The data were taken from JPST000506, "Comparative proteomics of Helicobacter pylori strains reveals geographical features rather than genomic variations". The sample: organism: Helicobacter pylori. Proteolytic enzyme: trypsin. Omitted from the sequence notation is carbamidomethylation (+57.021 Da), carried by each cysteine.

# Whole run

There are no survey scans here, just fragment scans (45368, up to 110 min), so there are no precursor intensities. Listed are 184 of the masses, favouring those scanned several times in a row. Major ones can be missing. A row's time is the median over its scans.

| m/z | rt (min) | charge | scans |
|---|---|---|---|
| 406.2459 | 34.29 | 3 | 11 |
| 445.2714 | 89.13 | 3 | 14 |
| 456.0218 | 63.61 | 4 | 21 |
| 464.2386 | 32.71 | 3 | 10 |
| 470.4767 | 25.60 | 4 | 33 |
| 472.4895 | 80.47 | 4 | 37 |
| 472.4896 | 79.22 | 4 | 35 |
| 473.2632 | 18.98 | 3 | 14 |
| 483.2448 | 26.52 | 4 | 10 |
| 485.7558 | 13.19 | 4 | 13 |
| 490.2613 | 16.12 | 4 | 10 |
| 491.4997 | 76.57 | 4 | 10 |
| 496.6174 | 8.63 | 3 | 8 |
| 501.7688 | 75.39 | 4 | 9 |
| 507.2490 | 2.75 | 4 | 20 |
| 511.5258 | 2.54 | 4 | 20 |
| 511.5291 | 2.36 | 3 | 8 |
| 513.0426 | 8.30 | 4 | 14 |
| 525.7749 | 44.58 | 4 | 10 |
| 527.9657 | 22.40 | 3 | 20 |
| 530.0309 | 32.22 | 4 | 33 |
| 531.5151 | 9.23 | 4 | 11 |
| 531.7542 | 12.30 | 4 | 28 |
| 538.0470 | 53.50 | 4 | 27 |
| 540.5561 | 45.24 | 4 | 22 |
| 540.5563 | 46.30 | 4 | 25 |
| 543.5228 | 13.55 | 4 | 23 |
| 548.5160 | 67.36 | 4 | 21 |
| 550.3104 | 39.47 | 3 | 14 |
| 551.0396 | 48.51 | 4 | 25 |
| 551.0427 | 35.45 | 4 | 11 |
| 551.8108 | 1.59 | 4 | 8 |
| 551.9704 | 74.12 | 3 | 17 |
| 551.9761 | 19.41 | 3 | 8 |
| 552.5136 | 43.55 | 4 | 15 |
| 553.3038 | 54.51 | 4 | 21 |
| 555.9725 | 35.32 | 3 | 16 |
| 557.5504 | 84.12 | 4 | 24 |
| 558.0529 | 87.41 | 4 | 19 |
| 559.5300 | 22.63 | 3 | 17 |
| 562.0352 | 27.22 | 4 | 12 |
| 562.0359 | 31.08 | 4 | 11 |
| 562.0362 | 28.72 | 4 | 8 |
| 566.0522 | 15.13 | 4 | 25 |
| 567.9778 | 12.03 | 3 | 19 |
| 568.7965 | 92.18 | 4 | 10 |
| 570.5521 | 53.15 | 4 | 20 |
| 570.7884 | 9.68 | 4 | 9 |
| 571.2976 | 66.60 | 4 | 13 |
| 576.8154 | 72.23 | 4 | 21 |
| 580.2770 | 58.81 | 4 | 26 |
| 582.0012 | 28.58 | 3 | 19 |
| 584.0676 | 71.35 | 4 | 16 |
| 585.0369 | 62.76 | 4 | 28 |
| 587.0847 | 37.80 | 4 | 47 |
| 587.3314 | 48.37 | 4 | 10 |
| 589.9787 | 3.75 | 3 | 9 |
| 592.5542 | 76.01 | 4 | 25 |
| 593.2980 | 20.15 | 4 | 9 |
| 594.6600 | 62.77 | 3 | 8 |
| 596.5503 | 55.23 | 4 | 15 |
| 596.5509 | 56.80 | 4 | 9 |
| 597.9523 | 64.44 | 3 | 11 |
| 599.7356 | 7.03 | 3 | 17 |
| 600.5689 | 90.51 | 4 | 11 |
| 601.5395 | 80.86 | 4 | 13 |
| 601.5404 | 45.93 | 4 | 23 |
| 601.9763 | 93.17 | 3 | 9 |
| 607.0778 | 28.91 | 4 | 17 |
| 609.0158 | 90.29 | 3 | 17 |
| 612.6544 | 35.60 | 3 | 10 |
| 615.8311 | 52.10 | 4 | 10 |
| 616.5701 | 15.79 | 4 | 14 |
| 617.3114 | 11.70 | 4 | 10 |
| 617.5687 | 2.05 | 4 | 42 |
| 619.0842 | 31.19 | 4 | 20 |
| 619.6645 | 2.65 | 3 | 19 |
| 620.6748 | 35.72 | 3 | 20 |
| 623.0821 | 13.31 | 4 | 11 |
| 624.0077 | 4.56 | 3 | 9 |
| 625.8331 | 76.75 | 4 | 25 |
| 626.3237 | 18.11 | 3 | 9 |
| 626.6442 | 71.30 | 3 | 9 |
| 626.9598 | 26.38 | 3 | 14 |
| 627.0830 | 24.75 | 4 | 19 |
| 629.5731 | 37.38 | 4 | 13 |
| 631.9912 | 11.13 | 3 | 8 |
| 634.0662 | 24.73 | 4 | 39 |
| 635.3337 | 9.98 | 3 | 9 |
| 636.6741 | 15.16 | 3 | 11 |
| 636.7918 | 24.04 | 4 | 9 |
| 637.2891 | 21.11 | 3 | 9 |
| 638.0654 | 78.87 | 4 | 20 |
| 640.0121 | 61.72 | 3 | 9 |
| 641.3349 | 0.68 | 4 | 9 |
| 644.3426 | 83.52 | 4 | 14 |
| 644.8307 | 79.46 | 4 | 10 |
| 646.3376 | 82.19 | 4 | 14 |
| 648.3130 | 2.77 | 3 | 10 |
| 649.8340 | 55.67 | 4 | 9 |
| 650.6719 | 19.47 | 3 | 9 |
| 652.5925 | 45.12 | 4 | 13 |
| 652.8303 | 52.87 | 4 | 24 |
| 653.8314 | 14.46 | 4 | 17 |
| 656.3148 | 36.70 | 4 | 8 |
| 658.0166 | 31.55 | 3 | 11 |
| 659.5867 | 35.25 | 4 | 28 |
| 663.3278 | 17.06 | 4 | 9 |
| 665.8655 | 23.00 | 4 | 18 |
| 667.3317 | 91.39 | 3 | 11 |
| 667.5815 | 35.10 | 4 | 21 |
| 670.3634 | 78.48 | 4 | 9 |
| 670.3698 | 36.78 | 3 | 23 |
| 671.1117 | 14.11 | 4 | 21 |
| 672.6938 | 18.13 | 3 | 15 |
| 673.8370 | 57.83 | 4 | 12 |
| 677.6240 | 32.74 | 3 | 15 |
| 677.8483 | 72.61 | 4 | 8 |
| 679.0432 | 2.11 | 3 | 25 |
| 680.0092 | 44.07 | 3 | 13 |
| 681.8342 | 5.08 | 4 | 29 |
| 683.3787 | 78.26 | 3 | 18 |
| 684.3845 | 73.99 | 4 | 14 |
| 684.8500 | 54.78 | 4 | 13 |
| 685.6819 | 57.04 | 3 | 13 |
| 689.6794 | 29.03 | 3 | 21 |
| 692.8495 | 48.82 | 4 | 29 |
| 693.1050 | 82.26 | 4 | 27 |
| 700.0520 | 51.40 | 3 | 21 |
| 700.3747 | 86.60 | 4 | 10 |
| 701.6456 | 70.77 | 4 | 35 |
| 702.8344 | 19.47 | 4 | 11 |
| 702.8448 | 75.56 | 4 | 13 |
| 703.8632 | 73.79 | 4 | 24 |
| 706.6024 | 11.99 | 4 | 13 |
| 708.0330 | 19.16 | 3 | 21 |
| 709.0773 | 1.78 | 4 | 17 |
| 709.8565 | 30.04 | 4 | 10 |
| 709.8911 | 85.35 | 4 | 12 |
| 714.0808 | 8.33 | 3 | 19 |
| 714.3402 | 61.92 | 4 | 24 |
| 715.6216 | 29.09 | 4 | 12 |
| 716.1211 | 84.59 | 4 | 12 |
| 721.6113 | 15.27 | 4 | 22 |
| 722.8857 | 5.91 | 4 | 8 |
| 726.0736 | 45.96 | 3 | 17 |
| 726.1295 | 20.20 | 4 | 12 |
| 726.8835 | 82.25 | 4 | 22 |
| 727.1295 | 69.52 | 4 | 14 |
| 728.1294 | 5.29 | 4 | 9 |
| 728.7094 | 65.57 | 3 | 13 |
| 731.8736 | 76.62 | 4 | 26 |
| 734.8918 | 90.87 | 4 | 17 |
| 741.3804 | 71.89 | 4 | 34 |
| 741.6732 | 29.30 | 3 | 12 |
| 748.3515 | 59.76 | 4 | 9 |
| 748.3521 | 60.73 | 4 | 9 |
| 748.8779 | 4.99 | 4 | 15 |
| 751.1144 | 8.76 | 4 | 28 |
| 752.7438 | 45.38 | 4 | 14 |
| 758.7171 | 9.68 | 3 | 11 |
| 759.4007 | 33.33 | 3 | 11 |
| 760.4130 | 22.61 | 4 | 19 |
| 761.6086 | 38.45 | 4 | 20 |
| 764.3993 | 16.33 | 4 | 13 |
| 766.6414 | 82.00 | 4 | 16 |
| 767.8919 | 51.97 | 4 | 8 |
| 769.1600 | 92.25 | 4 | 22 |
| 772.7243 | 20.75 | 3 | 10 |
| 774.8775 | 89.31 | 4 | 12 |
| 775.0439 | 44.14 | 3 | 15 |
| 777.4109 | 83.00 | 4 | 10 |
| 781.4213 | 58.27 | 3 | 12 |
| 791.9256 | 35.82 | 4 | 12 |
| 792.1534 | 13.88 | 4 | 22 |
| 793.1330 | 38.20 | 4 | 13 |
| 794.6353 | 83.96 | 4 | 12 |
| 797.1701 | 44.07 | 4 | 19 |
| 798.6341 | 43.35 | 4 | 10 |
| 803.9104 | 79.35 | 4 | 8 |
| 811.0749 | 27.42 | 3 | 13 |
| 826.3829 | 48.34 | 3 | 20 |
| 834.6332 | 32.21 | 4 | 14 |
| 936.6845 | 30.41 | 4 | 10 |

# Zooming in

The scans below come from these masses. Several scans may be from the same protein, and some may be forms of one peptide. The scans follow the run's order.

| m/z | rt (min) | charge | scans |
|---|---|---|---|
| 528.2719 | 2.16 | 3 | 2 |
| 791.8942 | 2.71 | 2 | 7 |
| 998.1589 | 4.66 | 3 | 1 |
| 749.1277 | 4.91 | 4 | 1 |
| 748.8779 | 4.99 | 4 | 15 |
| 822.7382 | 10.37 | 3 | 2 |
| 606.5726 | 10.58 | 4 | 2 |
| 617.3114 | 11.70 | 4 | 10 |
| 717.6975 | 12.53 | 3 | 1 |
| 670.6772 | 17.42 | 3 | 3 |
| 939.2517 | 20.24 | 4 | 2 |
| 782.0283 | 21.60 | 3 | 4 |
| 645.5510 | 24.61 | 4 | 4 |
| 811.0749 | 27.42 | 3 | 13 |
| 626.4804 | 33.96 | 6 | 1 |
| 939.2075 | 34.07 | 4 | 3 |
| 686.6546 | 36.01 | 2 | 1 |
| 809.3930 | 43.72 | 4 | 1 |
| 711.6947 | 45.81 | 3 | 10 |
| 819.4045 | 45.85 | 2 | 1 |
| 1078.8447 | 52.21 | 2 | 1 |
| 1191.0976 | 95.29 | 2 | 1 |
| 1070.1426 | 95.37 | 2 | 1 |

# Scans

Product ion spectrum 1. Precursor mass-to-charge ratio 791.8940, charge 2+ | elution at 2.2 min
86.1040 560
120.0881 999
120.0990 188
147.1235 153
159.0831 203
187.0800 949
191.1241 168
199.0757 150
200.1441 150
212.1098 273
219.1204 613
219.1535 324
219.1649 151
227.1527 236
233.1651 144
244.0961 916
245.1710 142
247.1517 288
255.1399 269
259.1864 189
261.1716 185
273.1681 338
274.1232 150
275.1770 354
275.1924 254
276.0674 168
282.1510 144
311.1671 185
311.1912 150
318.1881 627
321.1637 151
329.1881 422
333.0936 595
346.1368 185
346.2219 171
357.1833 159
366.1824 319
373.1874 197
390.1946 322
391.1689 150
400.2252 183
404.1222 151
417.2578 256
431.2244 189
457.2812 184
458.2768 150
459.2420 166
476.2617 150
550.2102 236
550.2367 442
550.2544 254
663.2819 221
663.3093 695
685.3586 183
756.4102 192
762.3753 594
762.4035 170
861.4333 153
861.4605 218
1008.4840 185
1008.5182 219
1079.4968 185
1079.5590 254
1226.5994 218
First choice: GEGLFAFVVLCDGAK
Estimated probability: 99%
Alternatives: none found
Identified fragments: b3 (244.0961) | y3 (275.1770) | a4 (329.1881) | b4 (357.1833) | internal FAF (366.1824) | y7-NH3++ (373.1874) | y4 (390.1946) | internal CDGA (404.1222) | y8++ (431.2244) | y5 (550.2367) | y6 (663.3093) | y7 (762.3753) | y8 (861.4605) | y9 (1008.5182) | y10 (1079.5590) | y11 (1226.5994)

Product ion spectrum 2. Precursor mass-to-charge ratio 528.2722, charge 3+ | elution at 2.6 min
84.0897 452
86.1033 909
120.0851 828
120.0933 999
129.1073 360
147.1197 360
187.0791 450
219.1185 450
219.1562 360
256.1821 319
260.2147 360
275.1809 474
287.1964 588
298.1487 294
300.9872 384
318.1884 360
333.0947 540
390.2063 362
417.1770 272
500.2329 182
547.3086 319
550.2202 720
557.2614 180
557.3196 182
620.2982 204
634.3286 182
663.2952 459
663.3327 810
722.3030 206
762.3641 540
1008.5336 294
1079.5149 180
The same neutral mass as scan 1, at another charge and at about the same time. The peaks in common include that scan's y3, y6, y7 and y9.
First choice: GEGLFAFVVLCDGAK
Estimated probability: 99%
Alternatives: none found
Identified fragments: y4-NH3++ (187.0791) | y3 (275.1809) | y4 (390.2063) | y5 (550.2202) | b6-H2O (557.2614) | y6 (663.2952) | y7 (762.3641) | y9 (1008.5336) | y10 (1079.5149)

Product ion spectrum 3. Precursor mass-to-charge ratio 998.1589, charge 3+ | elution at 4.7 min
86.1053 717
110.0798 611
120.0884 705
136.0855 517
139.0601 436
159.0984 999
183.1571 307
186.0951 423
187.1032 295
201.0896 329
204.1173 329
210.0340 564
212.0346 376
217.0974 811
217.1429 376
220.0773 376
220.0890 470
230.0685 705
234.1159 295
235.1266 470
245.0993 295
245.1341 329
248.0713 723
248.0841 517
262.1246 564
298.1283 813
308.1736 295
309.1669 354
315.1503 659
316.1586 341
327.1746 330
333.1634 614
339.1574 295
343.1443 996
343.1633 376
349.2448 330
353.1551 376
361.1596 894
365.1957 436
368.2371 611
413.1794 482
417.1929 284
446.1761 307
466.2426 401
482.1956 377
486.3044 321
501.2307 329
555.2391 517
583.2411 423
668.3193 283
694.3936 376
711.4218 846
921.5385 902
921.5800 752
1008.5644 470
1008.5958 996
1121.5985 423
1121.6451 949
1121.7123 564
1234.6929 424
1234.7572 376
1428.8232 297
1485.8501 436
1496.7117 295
First choice: CSIVDTWWQTETGGHIISPLPGATPIR
Estimated probability: 90%
Alternatives: none found
Identified fragments: a2 (220.0773) | b2-H2O (230.0685) | b2 (248.0713) | internal GHI (308.1736) | a3 (333.1634) | b3-H2O (343.1443) | internal TGGH (353.1551) | b3 (361.1596) | internal GGHI (365.1957) | y3-NH3 (368.2371) | y4 (486.3044) | internal WWQ (501.2307) | y7-NH3 (694.3936) | y7 (711.4218) | y9 (921.5385) | y10 (1008.5958) | y11 (1121.6451) | y12 (1234.7572) | y14 (1428.8232) | y15 (1485.8501)

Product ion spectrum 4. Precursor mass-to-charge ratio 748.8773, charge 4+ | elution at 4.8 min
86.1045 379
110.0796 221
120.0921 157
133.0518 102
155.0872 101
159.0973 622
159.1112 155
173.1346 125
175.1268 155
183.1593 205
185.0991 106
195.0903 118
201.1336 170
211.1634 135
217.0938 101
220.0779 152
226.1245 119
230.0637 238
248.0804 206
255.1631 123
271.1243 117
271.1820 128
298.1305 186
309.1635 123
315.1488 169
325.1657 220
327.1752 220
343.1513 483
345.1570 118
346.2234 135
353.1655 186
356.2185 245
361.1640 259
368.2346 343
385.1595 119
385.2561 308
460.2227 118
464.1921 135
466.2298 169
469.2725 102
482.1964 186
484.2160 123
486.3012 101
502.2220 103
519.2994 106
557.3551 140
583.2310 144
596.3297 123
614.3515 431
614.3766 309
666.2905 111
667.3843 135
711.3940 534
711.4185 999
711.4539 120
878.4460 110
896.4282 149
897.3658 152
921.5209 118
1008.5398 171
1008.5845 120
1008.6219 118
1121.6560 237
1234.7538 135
The same neutral mass as scan 3, at another charge and at about the same time. Shared peaks include that scan's b3, y4, y7, y9, y10, y11 and y12.
First choice: CSIVDTWWQTETGGHIISPLPGATPIR
Estimated probability: 90%
Alternatives: none found
Identified fragments: a2 (220.0779) | b2-H2O (230.0637) | y2-NH3 (271.1820) | b3-H2O (343.1513) | y7++ (356.2185) | b3 (361.1640) | y3-NH3 (368.2346) | y3 (385.2561) | b4 (460.2227) | y4-NH3 (469.2725) | y4 (486.3012) | y5 (557.3551) | y6-H2O (596.3297) | y6 (614.3515) | y7 (711.4185) | y9 (921.5209) | y10 (1008.5845) | y11 (1121.6560) | y12 (1234.7538)

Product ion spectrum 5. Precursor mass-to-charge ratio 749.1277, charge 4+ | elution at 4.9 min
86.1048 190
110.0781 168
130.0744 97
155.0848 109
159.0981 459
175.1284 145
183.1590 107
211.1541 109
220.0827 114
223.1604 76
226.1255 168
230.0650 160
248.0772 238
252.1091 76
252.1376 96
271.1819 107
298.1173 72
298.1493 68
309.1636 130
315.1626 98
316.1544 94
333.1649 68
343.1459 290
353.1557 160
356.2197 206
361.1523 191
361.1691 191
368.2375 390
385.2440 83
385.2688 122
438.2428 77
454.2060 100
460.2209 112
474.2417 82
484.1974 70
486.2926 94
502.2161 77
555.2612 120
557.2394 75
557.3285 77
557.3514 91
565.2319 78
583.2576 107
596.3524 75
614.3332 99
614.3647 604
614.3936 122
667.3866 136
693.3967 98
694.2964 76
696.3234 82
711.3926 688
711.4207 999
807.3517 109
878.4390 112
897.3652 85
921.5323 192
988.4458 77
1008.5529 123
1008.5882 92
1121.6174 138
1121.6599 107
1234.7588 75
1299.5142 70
First choice: CSIVDTWWQTETGGHIISPLPGATPIR selected as M+1
Estimated probability: 85%
Alternatives: none found
Identified fragments: internal PG (155.0848) | a2 (220.0827) | b2-H2O (230.0650) | b2 (248.0772) | internal GGH (252.1091) | y2-NH3 (271.1819) | internal VDT (316.1544) | a3 (333.1649) | b3-H2O (343.1459) | internal TGGH (353.1557) | y7++ (356.2197) | b3 (361.1523) | y3-NH3 (368.2375) | y3 (385.2440) | b4 (460.2209) | y4 (486.2926) | b5-H2O (557.2394) | y5 (557.3514) | y6-H2O (596.3524) | y6 (614.3647) | y7-H2O (693.3967) | y7 (711.4207) | y9 (921.5323) | y10 (1008.5882) | y11 (1121.6599) | y12 (1234.7588)

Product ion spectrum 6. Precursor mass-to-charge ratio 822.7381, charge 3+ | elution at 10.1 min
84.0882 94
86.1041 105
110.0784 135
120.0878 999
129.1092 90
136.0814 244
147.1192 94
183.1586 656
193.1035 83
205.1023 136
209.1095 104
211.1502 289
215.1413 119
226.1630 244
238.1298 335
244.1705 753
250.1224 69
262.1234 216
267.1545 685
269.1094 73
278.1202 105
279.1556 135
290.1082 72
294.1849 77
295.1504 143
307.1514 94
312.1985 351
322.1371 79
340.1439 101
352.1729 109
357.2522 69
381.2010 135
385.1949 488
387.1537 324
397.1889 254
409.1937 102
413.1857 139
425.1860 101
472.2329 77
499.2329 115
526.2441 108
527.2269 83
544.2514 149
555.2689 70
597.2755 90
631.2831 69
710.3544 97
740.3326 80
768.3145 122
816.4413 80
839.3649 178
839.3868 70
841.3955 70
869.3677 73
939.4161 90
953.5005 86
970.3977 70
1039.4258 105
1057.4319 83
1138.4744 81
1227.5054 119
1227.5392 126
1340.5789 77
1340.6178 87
First choice: FFGGYPITPSSDIMHAMSVALPK
Estimated probability: 90%
Alternatives: none found
Identified fragments: y1 (147.1192) | y2-H2O (226.1630) | y2 (244.1705) | a2 (267.1545) | b2 (295.1504) | b3 (352.1729) | y3 (357.2522) | a4 (381.2010) | b4 (409.1937)

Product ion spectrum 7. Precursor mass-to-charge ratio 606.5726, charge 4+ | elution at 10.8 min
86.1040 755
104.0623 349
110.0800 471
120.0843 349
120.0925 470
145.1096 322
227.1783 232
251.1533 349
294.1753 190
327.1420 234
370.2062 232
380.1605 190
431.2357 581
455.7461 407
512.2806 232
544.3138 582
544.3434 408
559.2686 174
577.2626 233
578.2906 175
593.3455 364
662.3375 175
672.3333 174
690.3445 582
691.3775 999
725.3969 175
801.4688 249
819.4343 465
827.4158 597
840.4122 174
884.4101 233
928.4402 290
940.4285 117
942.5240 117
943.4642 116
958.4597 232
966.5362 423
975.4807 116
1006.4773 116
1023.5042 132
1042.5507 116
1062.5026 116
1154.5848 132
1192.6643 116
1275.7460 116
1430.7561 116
First choice: ATMPDNLHLHTLLFQFLQQR
Estimated probability: 90%
Alternatives: none found
Identified fragments: internal LQQ (370.2062) | y3 (431.2357) | y4 (544.3138) | internal PDNLH (577.2626) | b15+++ (578.2906) | internal PDNLHL (690.3445) | y5 (691.3775) | y6 (819.4343) | y9 (1192.6643) | y11 (1430.7561)

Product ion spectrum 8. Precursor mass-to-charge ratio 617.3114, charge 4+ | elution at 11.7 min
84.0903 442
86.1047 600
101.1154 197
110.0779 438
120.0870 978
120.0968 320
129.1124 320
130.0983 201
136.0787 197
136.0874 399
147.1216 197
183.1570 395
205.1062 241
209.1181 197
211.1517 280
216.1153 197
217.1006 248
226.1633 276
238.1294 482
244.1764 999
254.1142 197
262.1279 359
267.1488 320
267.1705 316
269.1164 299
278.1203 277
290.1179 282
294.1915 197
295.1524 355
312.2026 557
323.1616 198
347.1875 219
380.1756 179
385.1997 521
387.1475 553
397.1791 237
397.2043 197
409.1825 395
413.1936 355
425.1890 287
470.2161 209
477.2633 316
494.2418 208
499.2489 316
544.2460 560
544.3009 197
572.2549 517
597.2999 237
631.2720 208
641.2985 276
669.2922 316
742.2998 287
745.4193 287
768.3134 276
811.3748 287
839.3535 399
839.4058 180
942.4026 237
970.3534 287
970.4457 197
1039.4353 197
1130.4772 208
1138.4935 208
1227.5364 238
First choice: FFGGYPITPSSDIMHAMSVALPK
Estimated probability: 90%
Alternatives: none found
Identified fragments: a2 (267.1488) | b2 (295.1524) | b4 (409.1825) | y9++ (477.2633) | a5 (544.2460) | b5 (572.2549) | a6 (641.2985) | b6 (669.2922) | y7 (745.4193) | b18++ (970.4457)

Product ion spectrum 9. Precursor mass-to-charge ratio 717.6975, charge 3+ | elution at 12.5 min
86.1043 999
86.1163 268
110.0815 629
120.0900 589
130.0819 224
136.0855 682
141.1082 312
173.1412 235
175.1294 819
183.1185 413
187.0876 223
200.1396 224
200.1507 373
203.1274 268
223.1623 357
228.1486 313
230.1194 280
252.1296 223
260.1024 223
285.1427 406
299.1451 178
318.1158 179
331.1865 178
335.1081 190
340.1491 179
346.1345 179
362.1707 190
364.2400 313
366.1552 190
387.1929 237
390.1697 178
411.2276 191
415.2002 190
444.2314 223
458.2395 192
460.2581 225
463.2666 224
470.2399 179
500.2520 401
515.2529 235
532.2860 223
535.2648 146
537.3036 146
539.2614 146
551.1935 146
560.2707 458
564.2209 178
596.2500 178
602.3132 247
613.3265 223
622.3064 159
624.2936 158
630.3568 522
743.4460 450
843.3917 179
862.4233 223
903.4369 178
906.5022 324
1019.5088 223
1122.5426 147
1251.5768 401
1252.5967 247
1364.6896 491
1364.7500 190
First choice: NIAGFFHLETDYIGLGIDR
Estimated probability: 90%
Alternatives: none found
Identified fragments: a2 (200.1396) | y4 (460.2581) | b9++ (515.2529) | y6-NH3 (613.3265) | y6 (630.3568) | y7 (743.4460) | y8 (906.5022) | y10 (1122.5426) | y11 (1251.5768) | y11 13C (1252.5967) | y12 (1364.6896)

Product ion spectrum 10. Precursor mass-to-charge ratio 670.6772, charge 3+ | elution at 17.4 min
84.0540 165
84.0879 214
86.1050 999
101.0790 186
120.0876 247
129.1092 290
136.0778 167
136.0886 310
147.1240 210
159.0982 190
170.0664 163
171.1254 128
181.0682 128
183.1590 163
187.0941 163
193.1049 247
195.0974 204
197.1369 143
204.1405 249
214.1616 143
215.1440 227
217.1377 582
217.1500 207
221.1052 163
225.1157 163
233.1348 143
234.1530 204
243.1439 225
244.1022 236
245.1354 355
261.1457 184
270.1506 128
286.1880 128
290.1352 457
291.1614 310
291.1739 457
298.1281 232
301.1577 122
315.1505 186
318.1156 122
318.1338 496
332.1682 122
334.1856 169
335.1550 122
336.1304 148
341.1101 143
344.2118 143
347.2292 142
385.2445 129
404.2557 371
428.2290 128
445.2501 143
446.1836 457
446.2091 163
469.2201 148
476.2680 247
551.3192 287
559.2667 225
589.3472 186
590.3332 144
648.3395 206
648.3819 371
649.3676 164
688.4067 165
First choice: MWQIIGYDQNIPFLSGK
Estimated probability: 99%
Alternatives: none found
Identified fragments: imm Y (136.0778) | y2 (204.1405) | a2 (290.1352) | y3 (291.1614) | b2 (318.1338) | y4 (404.2557) | internal WQI (428.2290) | internal PFLS (445.2501) | b3 (446.1836) | y5 (551.3192) | b4 (559.2667) | y6 (648.3819)

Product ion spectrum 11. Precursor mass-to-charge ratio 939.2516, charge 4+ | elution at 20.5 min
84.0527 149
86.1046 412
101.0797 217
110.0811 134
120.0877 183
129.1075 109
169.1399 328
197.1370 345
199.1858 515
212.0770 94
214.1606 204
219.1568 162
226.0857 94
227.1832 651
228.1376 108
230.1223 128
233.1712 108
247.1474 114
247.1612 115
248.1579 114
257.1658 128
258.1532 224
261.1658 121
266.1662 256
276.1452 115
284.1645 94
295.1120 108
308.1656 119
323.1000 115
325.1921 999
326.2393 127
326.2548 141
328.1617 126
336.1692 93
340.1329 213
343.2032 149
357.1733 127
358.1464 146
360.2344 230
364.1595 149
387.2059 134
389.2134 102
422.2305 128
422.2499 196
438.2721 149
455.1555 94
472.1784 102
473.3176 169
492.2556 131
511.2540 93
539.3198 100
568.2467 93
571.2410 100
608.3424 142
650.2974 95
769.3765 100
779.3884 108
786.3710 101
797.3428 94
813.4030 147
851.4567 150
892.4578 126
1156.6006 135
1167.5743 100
First choice: LIVFLNENNVPVQLTSISAPEHKFEGLTQIFQK
Estimated probability: 60%
Alternatives: none found
Identified fragments: a2 (199.1858) | b2 (227.1832) | y2-NH3 (258.1532) | b3 (326.2393) | y3 (422.2305) | b4 (473.3176) | y14++ (851.4567) | b10 (1156.6006)

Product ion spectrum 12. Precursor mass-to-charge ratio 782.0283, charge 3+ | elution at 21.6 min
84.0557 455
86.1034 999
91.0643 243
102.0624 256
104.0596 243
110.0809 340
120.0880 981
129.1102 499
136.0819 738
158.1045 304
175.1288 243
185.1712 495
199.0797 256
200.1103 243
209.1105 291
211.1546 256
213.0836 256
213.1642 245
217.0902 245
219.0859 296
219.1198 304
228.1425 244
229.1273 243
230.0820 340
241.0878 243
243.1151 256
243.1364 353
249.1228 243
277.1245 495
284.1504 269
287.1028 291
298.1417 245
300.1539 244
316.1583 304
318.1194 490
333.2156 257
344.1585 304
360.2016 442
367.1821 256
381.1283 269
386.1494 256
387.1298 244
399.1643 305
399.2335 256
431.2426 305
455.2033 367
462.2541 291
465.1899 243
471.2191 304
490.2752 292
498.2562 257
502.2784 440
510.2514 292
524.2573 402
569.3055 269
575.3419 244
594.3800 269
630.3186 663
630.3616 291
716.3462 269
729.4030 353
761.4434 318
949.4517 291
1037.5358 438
First choice: VLADMAMNDM(ox)QAFESVLESVK
Estimated probability: 35%
Alternatives: VLADMAM(ox)NDMQAFESVLESVK (30%); VLADM(ox)AMNDMQAFESVLESVK (20%)
Same sequence; the site is what is uncertain.
Identified fragments for the first candidate: y3-H2O++ (158.1045) | a2 (185.1712) | b2 (213.1642) | y3 (333.2156) | b4 (399.2335) | y4 (462.2541) | y5 (575.3419) | y7 (761.4434) | y9 (1037.5358)

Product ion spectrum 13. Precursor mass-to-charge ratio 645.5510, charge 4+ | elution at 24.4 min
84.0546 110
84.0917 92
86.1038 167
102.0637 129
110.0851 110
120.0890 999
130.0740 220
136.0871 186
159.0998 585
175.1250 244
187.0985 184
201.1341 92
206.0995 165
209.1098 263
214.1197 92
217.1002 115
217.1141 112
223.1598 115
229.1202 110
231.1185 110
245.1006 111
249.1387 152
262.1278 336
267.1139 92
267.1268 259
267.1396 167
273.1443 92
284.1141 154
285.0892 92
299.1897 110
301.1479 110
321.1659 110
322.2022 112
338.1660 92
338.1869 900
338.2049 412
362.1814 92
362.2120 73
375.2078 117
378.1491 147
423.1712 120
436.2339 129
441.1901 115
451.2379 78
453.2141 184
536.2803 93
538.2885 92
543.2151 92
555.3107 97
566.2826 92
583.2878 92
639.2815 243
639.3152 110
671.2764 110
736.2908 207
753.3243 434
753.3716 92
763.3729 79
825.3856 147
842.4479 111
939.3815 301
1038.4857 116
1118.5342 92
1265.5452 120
First choice: not identified

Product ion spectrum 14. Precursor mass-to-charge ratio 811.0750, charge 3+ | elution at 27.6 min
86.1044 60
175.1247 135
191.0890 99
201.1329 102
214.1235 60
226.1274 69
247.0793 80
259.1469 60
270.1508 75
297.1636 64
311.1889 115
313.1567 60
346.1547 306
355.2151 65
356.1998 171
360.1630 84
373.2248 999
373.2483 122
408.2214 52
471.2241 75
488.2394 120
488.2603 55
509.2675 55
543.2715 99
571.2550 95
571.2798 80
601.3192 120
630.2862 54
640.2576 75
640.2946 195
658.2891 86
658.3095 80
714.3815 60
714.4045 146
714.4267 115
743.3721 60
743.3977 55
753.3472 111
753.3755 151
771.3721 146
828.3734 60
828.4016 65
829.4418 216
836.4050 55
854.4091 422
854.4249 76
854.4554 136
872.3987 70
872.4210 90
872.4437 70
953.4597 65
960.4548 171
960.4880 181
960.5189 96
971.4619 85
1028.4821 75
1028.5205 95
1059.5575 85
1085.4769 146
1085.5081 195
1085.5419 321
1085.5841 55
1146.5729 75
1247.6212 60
First choice: (pyro)-QPHPQSLTVGGVTSVMDILDPTR
Estimated probability: 99%
Alternatives: none found
Identified fragments: y1 (175.1247) | b2-H2O (191.0890) | y2-NH3 (259.1469) | b3 (346.1547) | y3-H2O (355.2151) | y3-NH3 (356.1998) | internal MDI (360.1630) | y3 (373.2248) | y4-NH3 (471.2241) | y4 (488.2394) | b11++ (543.2715) | b5 (571.2550) | y5 (601.3192) | b6-H2O (640.2946) | b6 (658.2891) | y6 (714.4045) | a7 (743.3721) | b7-H2O (753.3755) | b7 (771.3721) | y7 (829.4418) | b8-H2O (854.4091) | b8 (872.4210) | b9-H2O (953.4597) | y8 (960.4880) | b9 (971.4619) | b10 (1028.5205) | y9 (1059.5575) | b11 (1085.5419) | y10 (1146.5729) | y11 (1247.6212)

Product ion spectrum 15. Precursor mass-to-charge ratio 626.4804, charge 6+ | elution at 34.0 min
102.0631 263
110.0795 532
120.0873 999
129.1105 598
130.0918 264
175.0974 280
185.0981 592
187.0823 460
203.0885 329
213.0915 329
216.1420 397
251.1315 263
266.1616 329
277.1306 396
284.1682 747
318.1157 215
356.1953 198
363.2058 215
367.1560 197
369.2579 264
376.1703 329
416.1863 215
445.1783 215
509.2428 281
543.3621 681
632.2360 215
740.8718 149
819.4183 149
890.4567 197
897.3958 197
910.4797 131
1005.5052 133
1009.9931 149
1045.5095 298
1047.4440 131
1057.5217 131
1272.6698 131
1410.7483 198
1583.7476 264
First choice: SKFEVVAHFINHAYYPDLVMAGEMFANEPSVIK
Estimated probability: 60%
Alternatives: none found
Identified fragments: b2 (216.1420) | b3 (363.2058) | y5 (543.3621) | b13++ (740.8718) | b17++ (1009.9931) | b9 (1045.5095) | b18-H2O++ (1057.5217) | b11 (1272.6698)

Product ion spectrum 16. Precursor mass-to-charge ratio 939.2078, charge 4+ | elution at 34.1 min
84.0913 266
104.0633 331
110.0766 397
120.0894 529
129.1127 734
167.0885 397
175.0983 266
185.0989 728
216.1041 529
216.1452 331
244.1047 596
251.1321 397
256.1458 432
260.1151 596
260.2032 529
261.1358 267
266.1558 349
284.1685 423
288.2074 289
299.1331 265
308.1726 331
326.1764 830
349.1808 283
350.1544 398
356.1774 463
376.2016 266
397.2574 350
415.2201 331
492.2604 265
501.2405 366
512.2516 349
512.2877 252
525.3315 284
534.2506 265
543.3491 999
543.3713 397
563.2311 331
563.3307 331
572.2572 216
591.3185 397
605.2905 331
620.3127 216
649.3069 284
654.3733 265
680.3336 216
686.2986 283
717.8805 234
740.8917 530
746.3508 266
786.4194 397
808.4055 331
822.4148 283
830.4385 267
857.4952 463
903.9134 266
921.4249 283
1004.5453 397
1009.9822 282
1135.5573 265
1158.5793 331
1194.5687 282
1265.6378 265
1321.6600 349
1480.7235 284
First choice: SKFEVVAHFINHAYYPDLVMAGEMFANEPSVIK
Estimated probability: 90%
Alternatives: none found
Identified fragments: y2 (260.2032) | internal VAH (308.1726) | internal PDL (326.1764) | b9+++ (349.1808) | internal MFA (350.1544) | internal AHF (356.1774) | b4 (492.2604) | y5-H2O (525.3315) | y5 (543.3491) | b5 (591.3185) | y6-H2O (654.3733) | b13++ (740.8917) | y7 (786.4194) | b14++ (822.4148) | y8 (857.4952) | y9 (1004.5453) | b17++ (1009.9822) | y10 (1135.5573) | y12 (1321.6600) | b13 (1480.7235)

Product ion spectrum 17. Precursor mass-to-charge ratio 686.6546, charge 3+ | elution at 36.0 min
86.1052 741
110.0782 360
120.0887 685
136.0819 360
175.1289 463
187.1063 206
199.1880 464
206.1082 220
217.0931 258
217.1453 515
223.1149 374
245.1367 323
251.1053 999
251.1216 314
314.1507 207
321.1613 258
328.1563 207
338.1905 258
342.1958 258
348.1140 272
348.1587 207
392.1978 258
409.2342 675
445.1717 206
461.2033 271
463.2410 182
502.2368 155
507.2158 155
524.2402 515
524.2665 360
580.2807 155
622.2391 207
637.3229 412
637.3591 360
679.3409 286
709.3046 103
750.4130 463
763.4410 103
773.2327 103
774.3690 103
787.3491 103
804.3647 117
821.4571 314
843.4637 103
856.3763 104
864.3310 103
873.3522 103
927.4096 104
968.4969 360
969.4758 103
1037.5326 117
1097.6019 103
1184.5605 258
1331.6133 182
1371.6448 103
First choice: DYSYTPFSEFALIDAYR
Estimated probability: 99%
Alternatives: none found
Identified fragments: a2 (251.1053) | y2-NH3 (321.1613) | y2 (338.1905) | internal LID (342.1958) | b3-H2O (348.1140) | internal EFA (348.1587) | y3-NH3 (392.1978) | y3 (409.2342) | internal PFSE (461.2033) | y4-NH3 (507.2158) | y4 (524.2402) | y5 (637.3229) | b6-H2O (709.3046) | y6 (750.4130) | y7 (821.4571) | b7-H2O (856.3763) | y8 (968.4969) | y9 (1097.6019) | y10 (1184.5605) | y11 (1331.6133)

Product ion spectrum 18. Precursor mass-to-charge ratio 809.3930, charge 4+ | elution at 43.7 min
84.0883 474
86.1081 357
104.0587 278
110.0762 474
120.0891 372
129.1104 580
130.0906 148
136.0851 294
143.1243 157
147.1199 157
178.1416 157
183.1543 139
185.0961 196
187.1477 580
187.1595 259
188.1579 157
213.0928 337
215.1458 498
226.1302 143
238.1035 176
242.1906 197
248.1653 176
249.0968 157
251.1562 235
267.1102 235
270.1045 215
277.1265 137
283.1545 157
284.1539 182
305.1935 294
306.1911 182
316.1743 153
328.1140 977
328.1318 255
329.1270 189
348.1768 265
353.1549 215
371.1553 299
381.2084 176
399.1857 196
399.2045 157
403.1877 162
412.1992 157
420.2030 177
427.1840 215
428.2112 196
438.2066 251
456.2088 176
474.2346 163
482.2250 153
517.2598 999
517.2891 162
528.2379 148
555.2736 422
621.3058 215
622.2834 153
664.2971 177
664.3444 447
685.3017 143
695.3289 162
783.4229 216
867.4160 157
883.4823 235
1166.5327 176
First choice: TLLNPDDVM(ox)DGVASMIHEVGIEAM(ox)FPDGTK
Estimated probability: 25%
Alternatives: TLLNPDDVMDGVASM(ox)IHEVGIEAM(ox)FPDGTK (20%); TLLNPDDVM(ox)DGVASM(ox)IHEVGIEAMFPDGTK (15%)
Same sequence; the site is what is uncertain.
Identified fragments for the first candidate: imm H (110.0762) | y1-NH3 (130.0906) | y1 (147.1199) | a2 (187.1477) | b2 (215.1458) | y2 (248.1653) | y3 (305.1935) | y4-NH3 (403.1877) | y4 (420.2030) | internal PDDV (427.1840) | y5 (517.2598) | y6 (664.3444)

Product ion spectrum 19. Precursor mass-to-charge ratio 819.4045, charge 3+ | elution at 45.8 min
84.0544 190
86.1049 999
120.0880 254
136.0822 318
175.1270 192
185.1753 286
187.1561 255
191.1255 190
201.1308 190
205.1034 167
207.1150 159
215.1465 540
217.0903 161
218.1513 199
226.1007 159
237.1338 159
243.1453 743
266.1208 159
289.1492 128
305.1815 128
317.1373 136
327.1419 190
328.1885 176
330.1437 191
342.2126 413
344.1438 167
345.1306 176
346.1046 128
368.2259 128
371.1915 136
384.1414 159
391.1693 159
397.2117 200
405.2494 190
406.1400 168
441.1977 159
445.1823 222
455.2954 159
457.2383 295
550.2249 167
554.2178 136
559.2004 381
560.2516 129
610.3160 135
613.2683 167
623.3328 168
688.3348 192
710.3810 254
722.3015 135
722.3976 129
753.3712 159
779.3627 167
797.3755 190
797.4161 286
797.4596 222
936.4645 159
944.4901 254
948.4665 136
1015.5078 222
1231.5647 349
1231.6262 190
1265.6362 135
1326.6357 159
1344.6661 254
First choice: IEVIVDDDNVITDAFSSSTLFR
Estimated probability: 99%
Alternatives: none found
Identified fragments: a2 (215.1465) | internal IVD (328.1885) | b3 (342.2126) | b4 (455.2954) | y5 (623.3328) | y6 (710.3810) | y13++ (722.3976) | y7 (797.4161) | y8 (944.4901) | y9 (1015.5078) | y11 (1231.5647) | b12 (1326.6357) | y12 (1344.6661)

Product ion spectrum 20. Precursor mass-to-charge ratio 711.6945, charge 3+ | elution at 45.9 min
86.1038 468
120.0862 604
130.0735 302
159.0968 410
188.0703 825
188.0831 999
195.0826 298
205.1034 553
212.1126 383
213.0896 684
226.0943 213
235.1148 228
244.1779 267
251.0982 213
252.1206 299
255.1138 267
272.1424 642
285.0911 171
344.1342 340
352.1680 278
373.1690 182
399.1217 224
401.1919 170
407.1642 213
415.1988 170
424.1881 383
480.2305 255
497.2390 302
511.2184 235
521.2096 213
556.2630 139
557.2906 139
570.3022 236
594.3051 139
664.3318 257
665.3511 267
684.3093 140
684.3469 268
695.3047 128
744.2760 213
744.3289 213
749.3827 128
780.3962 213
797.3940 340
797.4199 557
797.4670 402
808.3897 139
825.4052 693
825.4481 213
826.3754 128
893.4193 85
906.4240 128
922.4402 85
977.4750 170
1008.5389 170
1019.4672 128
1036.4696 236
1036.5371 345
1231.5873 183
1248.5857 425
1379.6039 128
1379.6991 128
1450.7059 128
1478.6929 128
First choice: none found

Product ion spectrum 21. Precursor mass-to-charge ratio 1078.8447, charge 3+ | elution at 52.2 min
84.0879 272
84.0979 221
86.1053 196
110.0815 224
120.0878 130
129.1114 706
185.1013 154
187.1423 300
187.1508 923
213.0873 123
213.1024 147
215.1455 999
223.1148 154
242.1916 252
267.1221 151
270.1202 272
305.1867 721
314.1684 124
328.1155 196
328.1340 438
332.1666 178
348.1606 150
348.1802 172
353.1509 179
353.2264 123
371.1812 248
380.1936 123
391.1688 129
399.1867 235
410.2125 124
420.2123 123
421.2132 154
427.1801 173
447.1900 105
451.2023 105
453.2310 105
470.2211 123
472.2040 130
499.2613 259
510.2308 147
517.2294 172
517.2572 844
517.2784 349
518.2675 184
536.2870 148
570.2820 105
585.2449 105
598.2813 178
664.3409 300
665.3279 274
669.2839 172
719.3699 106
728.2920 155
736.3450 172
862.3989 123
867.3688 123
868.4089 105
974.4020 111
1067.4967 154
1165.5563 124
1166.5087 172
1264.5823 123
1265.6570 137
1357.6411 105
First choice: TLLNPDDVM(ox)DGVASM(ox)IHEVGIEAMFPDGTK
Estimated probability: 90%
Alternatives: none found
Identified fragments: a2 (187.1423) | b2 (215.1455) | y3 (305.1867) | internal IEA (314.1684) | internal PDD (328.1155) | internal SM(ox)I (348.1606) | internal IHE (380.1936) | y4 (420.2123) | internal PDDV (427.1801) | y5-H2O (499.2613) | y5 (517.2572) | y5 13C (518.2675) | y6 (664.3409) | b8 (868.4089) | y11 (1165.5563) | y12 (1264.5823) | b13 (1357.6411)

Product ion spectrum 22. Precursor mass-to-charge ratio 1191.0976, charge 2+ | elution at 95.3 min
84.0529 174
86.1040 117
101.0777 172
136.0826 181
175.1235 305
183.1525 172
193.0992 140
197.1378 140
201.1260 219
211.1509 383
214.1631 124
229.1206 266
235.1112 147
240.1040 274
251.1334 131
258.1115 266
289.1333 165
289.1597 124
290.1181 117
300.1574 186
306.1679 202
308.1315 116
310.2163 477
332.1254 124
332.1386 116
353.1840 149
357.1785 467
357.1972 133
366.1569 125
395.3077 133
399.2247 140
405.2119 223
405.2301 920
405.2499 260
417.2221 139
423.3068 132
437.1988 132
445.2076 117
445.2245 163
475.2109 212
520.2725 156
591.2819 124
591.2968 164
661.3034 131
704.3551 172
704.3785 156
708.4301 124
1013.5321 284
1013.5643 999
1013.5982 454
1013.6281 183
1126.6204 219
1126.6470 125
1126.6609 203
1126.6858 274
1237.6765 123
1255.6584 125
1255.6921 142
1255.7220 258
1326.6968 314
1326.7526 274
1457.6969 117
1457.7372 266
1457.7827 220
First choice: VEQIGYSFMAEIPLVIADVMR
Estimated probability: 99%
Alternatives: none found
Identified fragments: y1 (175.1235) | a2 (201.1260) | b2 (229.1206) | y2-NH3 (289.1333) | internal GYS-H2O (290.1181) | internal IAD (300.1574) | y2 (306.1679) | internal GYS (308.1315) | internal PLV (310.2163) | internal MAE (332.1254) | b3 (357.1785) | internal VIAD (399.2247) | y3 (405.2301) | internal MAEI (445.2076) | y4 (520.2725) | y5 (591.2968) | y6 (704.3785) | y9 (1013.5643) | y10 (1126.6609) | y11-H2O (1237.6765) | y11 (1255.7220) | y12 (1326.7526) | y13 (1457.7827)

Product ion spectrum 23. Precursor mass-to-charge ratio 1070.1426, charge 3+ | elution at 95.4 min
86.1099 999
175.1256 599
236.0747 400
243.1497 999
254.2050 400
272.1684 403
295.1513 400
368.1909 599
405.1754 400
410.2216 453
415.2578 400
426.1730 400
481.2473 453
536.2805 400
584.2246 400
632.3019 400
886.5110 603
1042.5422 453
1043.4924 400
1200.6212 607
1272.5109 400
First choice: YMGACDGCMSATTGTLFAIENALQELLDR
Estimated probability: 60%
Alternatives: none found
Identified fragments: y1 (175.1256) | y9++ (536.2805) | y7 (886.5110) | y10 (1200.6212)

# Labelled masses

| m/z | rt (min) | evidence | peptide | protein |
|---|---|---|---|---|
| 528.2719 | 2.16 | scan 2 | GEGLFAFVVLCDGAK | acsA |
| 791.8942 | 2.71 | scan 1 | GEGLFAFVVLCDGAK | acsA |
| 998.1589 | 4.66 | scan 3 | CSIVDTWWQTETGGHIISPLPGATPIR | acsA |
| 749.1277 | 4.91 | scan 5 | CSIVDTWWQTETGGHIISPLPGATPIR selected as M+1 | acsA |
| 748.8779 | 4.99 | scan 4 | CSIVDTWWQTETGGHIISPLPGATPIR | acsA |
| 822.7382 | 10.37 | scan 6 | FFGGYPITPSSDIMHAMSVALPK | 2-oxoglutarate synthase subunit alpha (A0A0K9MSJ2) |
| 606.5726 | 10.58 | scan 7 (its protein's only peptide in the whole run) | ATMPDNLHLHTLLFQFLQQR | Glycosyltransferase family 4 protein (A0AAW8XEY9) (rests on one peptide) |
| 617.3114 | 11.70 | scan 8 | FFGGYPITPSSDIMHAMSVALPK | 2-oxoglutarate synthase subunit alpha (A0A0K9MSJ2) |
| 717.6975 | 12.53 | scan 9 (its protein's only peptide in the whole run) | NIAGFFHLETDYIGLGIDR | coaX (rests on one peptide) |
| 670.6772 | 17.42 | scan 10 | MWQIIGYDQNIPFLSGK | Tetratricopeptide repeat protein (A0A7K1NZZ4) |
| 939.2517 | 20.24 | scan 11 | LIVFLNENNVPVQLTSISAPEHKFEGLTQIFQK (uncertain) | Ferritin (A0A0J8H1R0), if the peptide is right |
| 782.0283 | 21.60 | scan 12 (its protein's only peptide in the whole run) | VLADMAMNDM(ox)QAFESVLESVK (site uncertain) | rplT (rests on one peptide) |
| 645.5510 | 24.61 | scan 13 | unknown | - |
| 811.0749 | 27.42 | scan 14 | (pyro)-QPHPQSLTVGGVTSVMDILDPTR | Nickel-dependent hydrogenase large subunit (A0AAE7P6V7) |
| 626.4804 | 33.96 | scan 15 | SKFEVVAHFINHAYYPDLVMAGEMFANEPSVIK (uncertain) | Nickel-dependent hydrogenase large subunit (A0AAE7P6V7), if the peptide is right |
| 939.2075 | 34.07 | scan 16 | SKFEVVAHFINHAYYPDLVMAGEMFANEPSVIK | Nickel-dependent hydrogenase large subunit (A0AAE7P6V7) |
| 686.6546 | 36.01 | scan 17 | DYSYTPFSEFALIDAYR | Tetratricopeptide repeat protein (A0A7K1NZZ4) |
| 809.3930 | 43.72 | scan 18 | TLLNPDDVM(ox)DGVASMIHEVGIEAM(ox)FPDGTK (only a guess) | a variant or close relative of ureA, if the peptide is right |
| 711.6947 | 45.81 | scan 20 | unknown | - |
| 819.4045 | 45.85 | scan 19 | IEVIVDDDNVITDAFSSSTLFR | Nickel-dependent hydrogenase large subunit (A0AAE7P6V7) |
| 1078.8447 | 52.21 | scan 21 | TLLNPDDVM(ox)DGVASM(ox)IHEVGIEAMFPDGTK | a variant or close relative of ureA |
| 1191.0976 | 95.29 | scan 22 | VEQIGYSFMAEIPLVIADVMR | 2-oxoglutarate synthase subunit alpha (A0A0K9MSJ2) |
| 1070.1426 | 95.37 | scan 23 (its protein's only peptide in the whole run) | YMGACDGCMSATTGTLFAIENALQELLDR (uncertain) | nifU, if the peptide is right (rests on one peptide) |

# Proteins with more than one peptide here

- Scans 1, 2, 3, 4 and 5: 2 peptides of Acetyl-coenzyme A synthetase (acsA, O25686). These scans cover residues 413-439 and 566-580 of its 662 residues.
- Scans 6, 8 and 22: 2 peptides of 2-oxoglutarate synthase subunit alpha (BIZ48_02815, A0A0K9MSJ2). These scans cover residues 23-45 and 86-106 of its 375 residues.
- Scans 10 and 17: 2 peptides of Tetratricopeptide repeat protein (F7218_03780, A0A7K1NZZ4). These scans cover residues 142-158 and 707-723 of its 803 residues.
- Scans 14, 16 and 19: 3 peptides of Nickel-dependent hydrogenase large subunit (HG562_03740, A0AAE7P6V7). These scans cover residues 19-40, 214-236 and 242-274 of its 578 residues. Scan 15 may belong here too.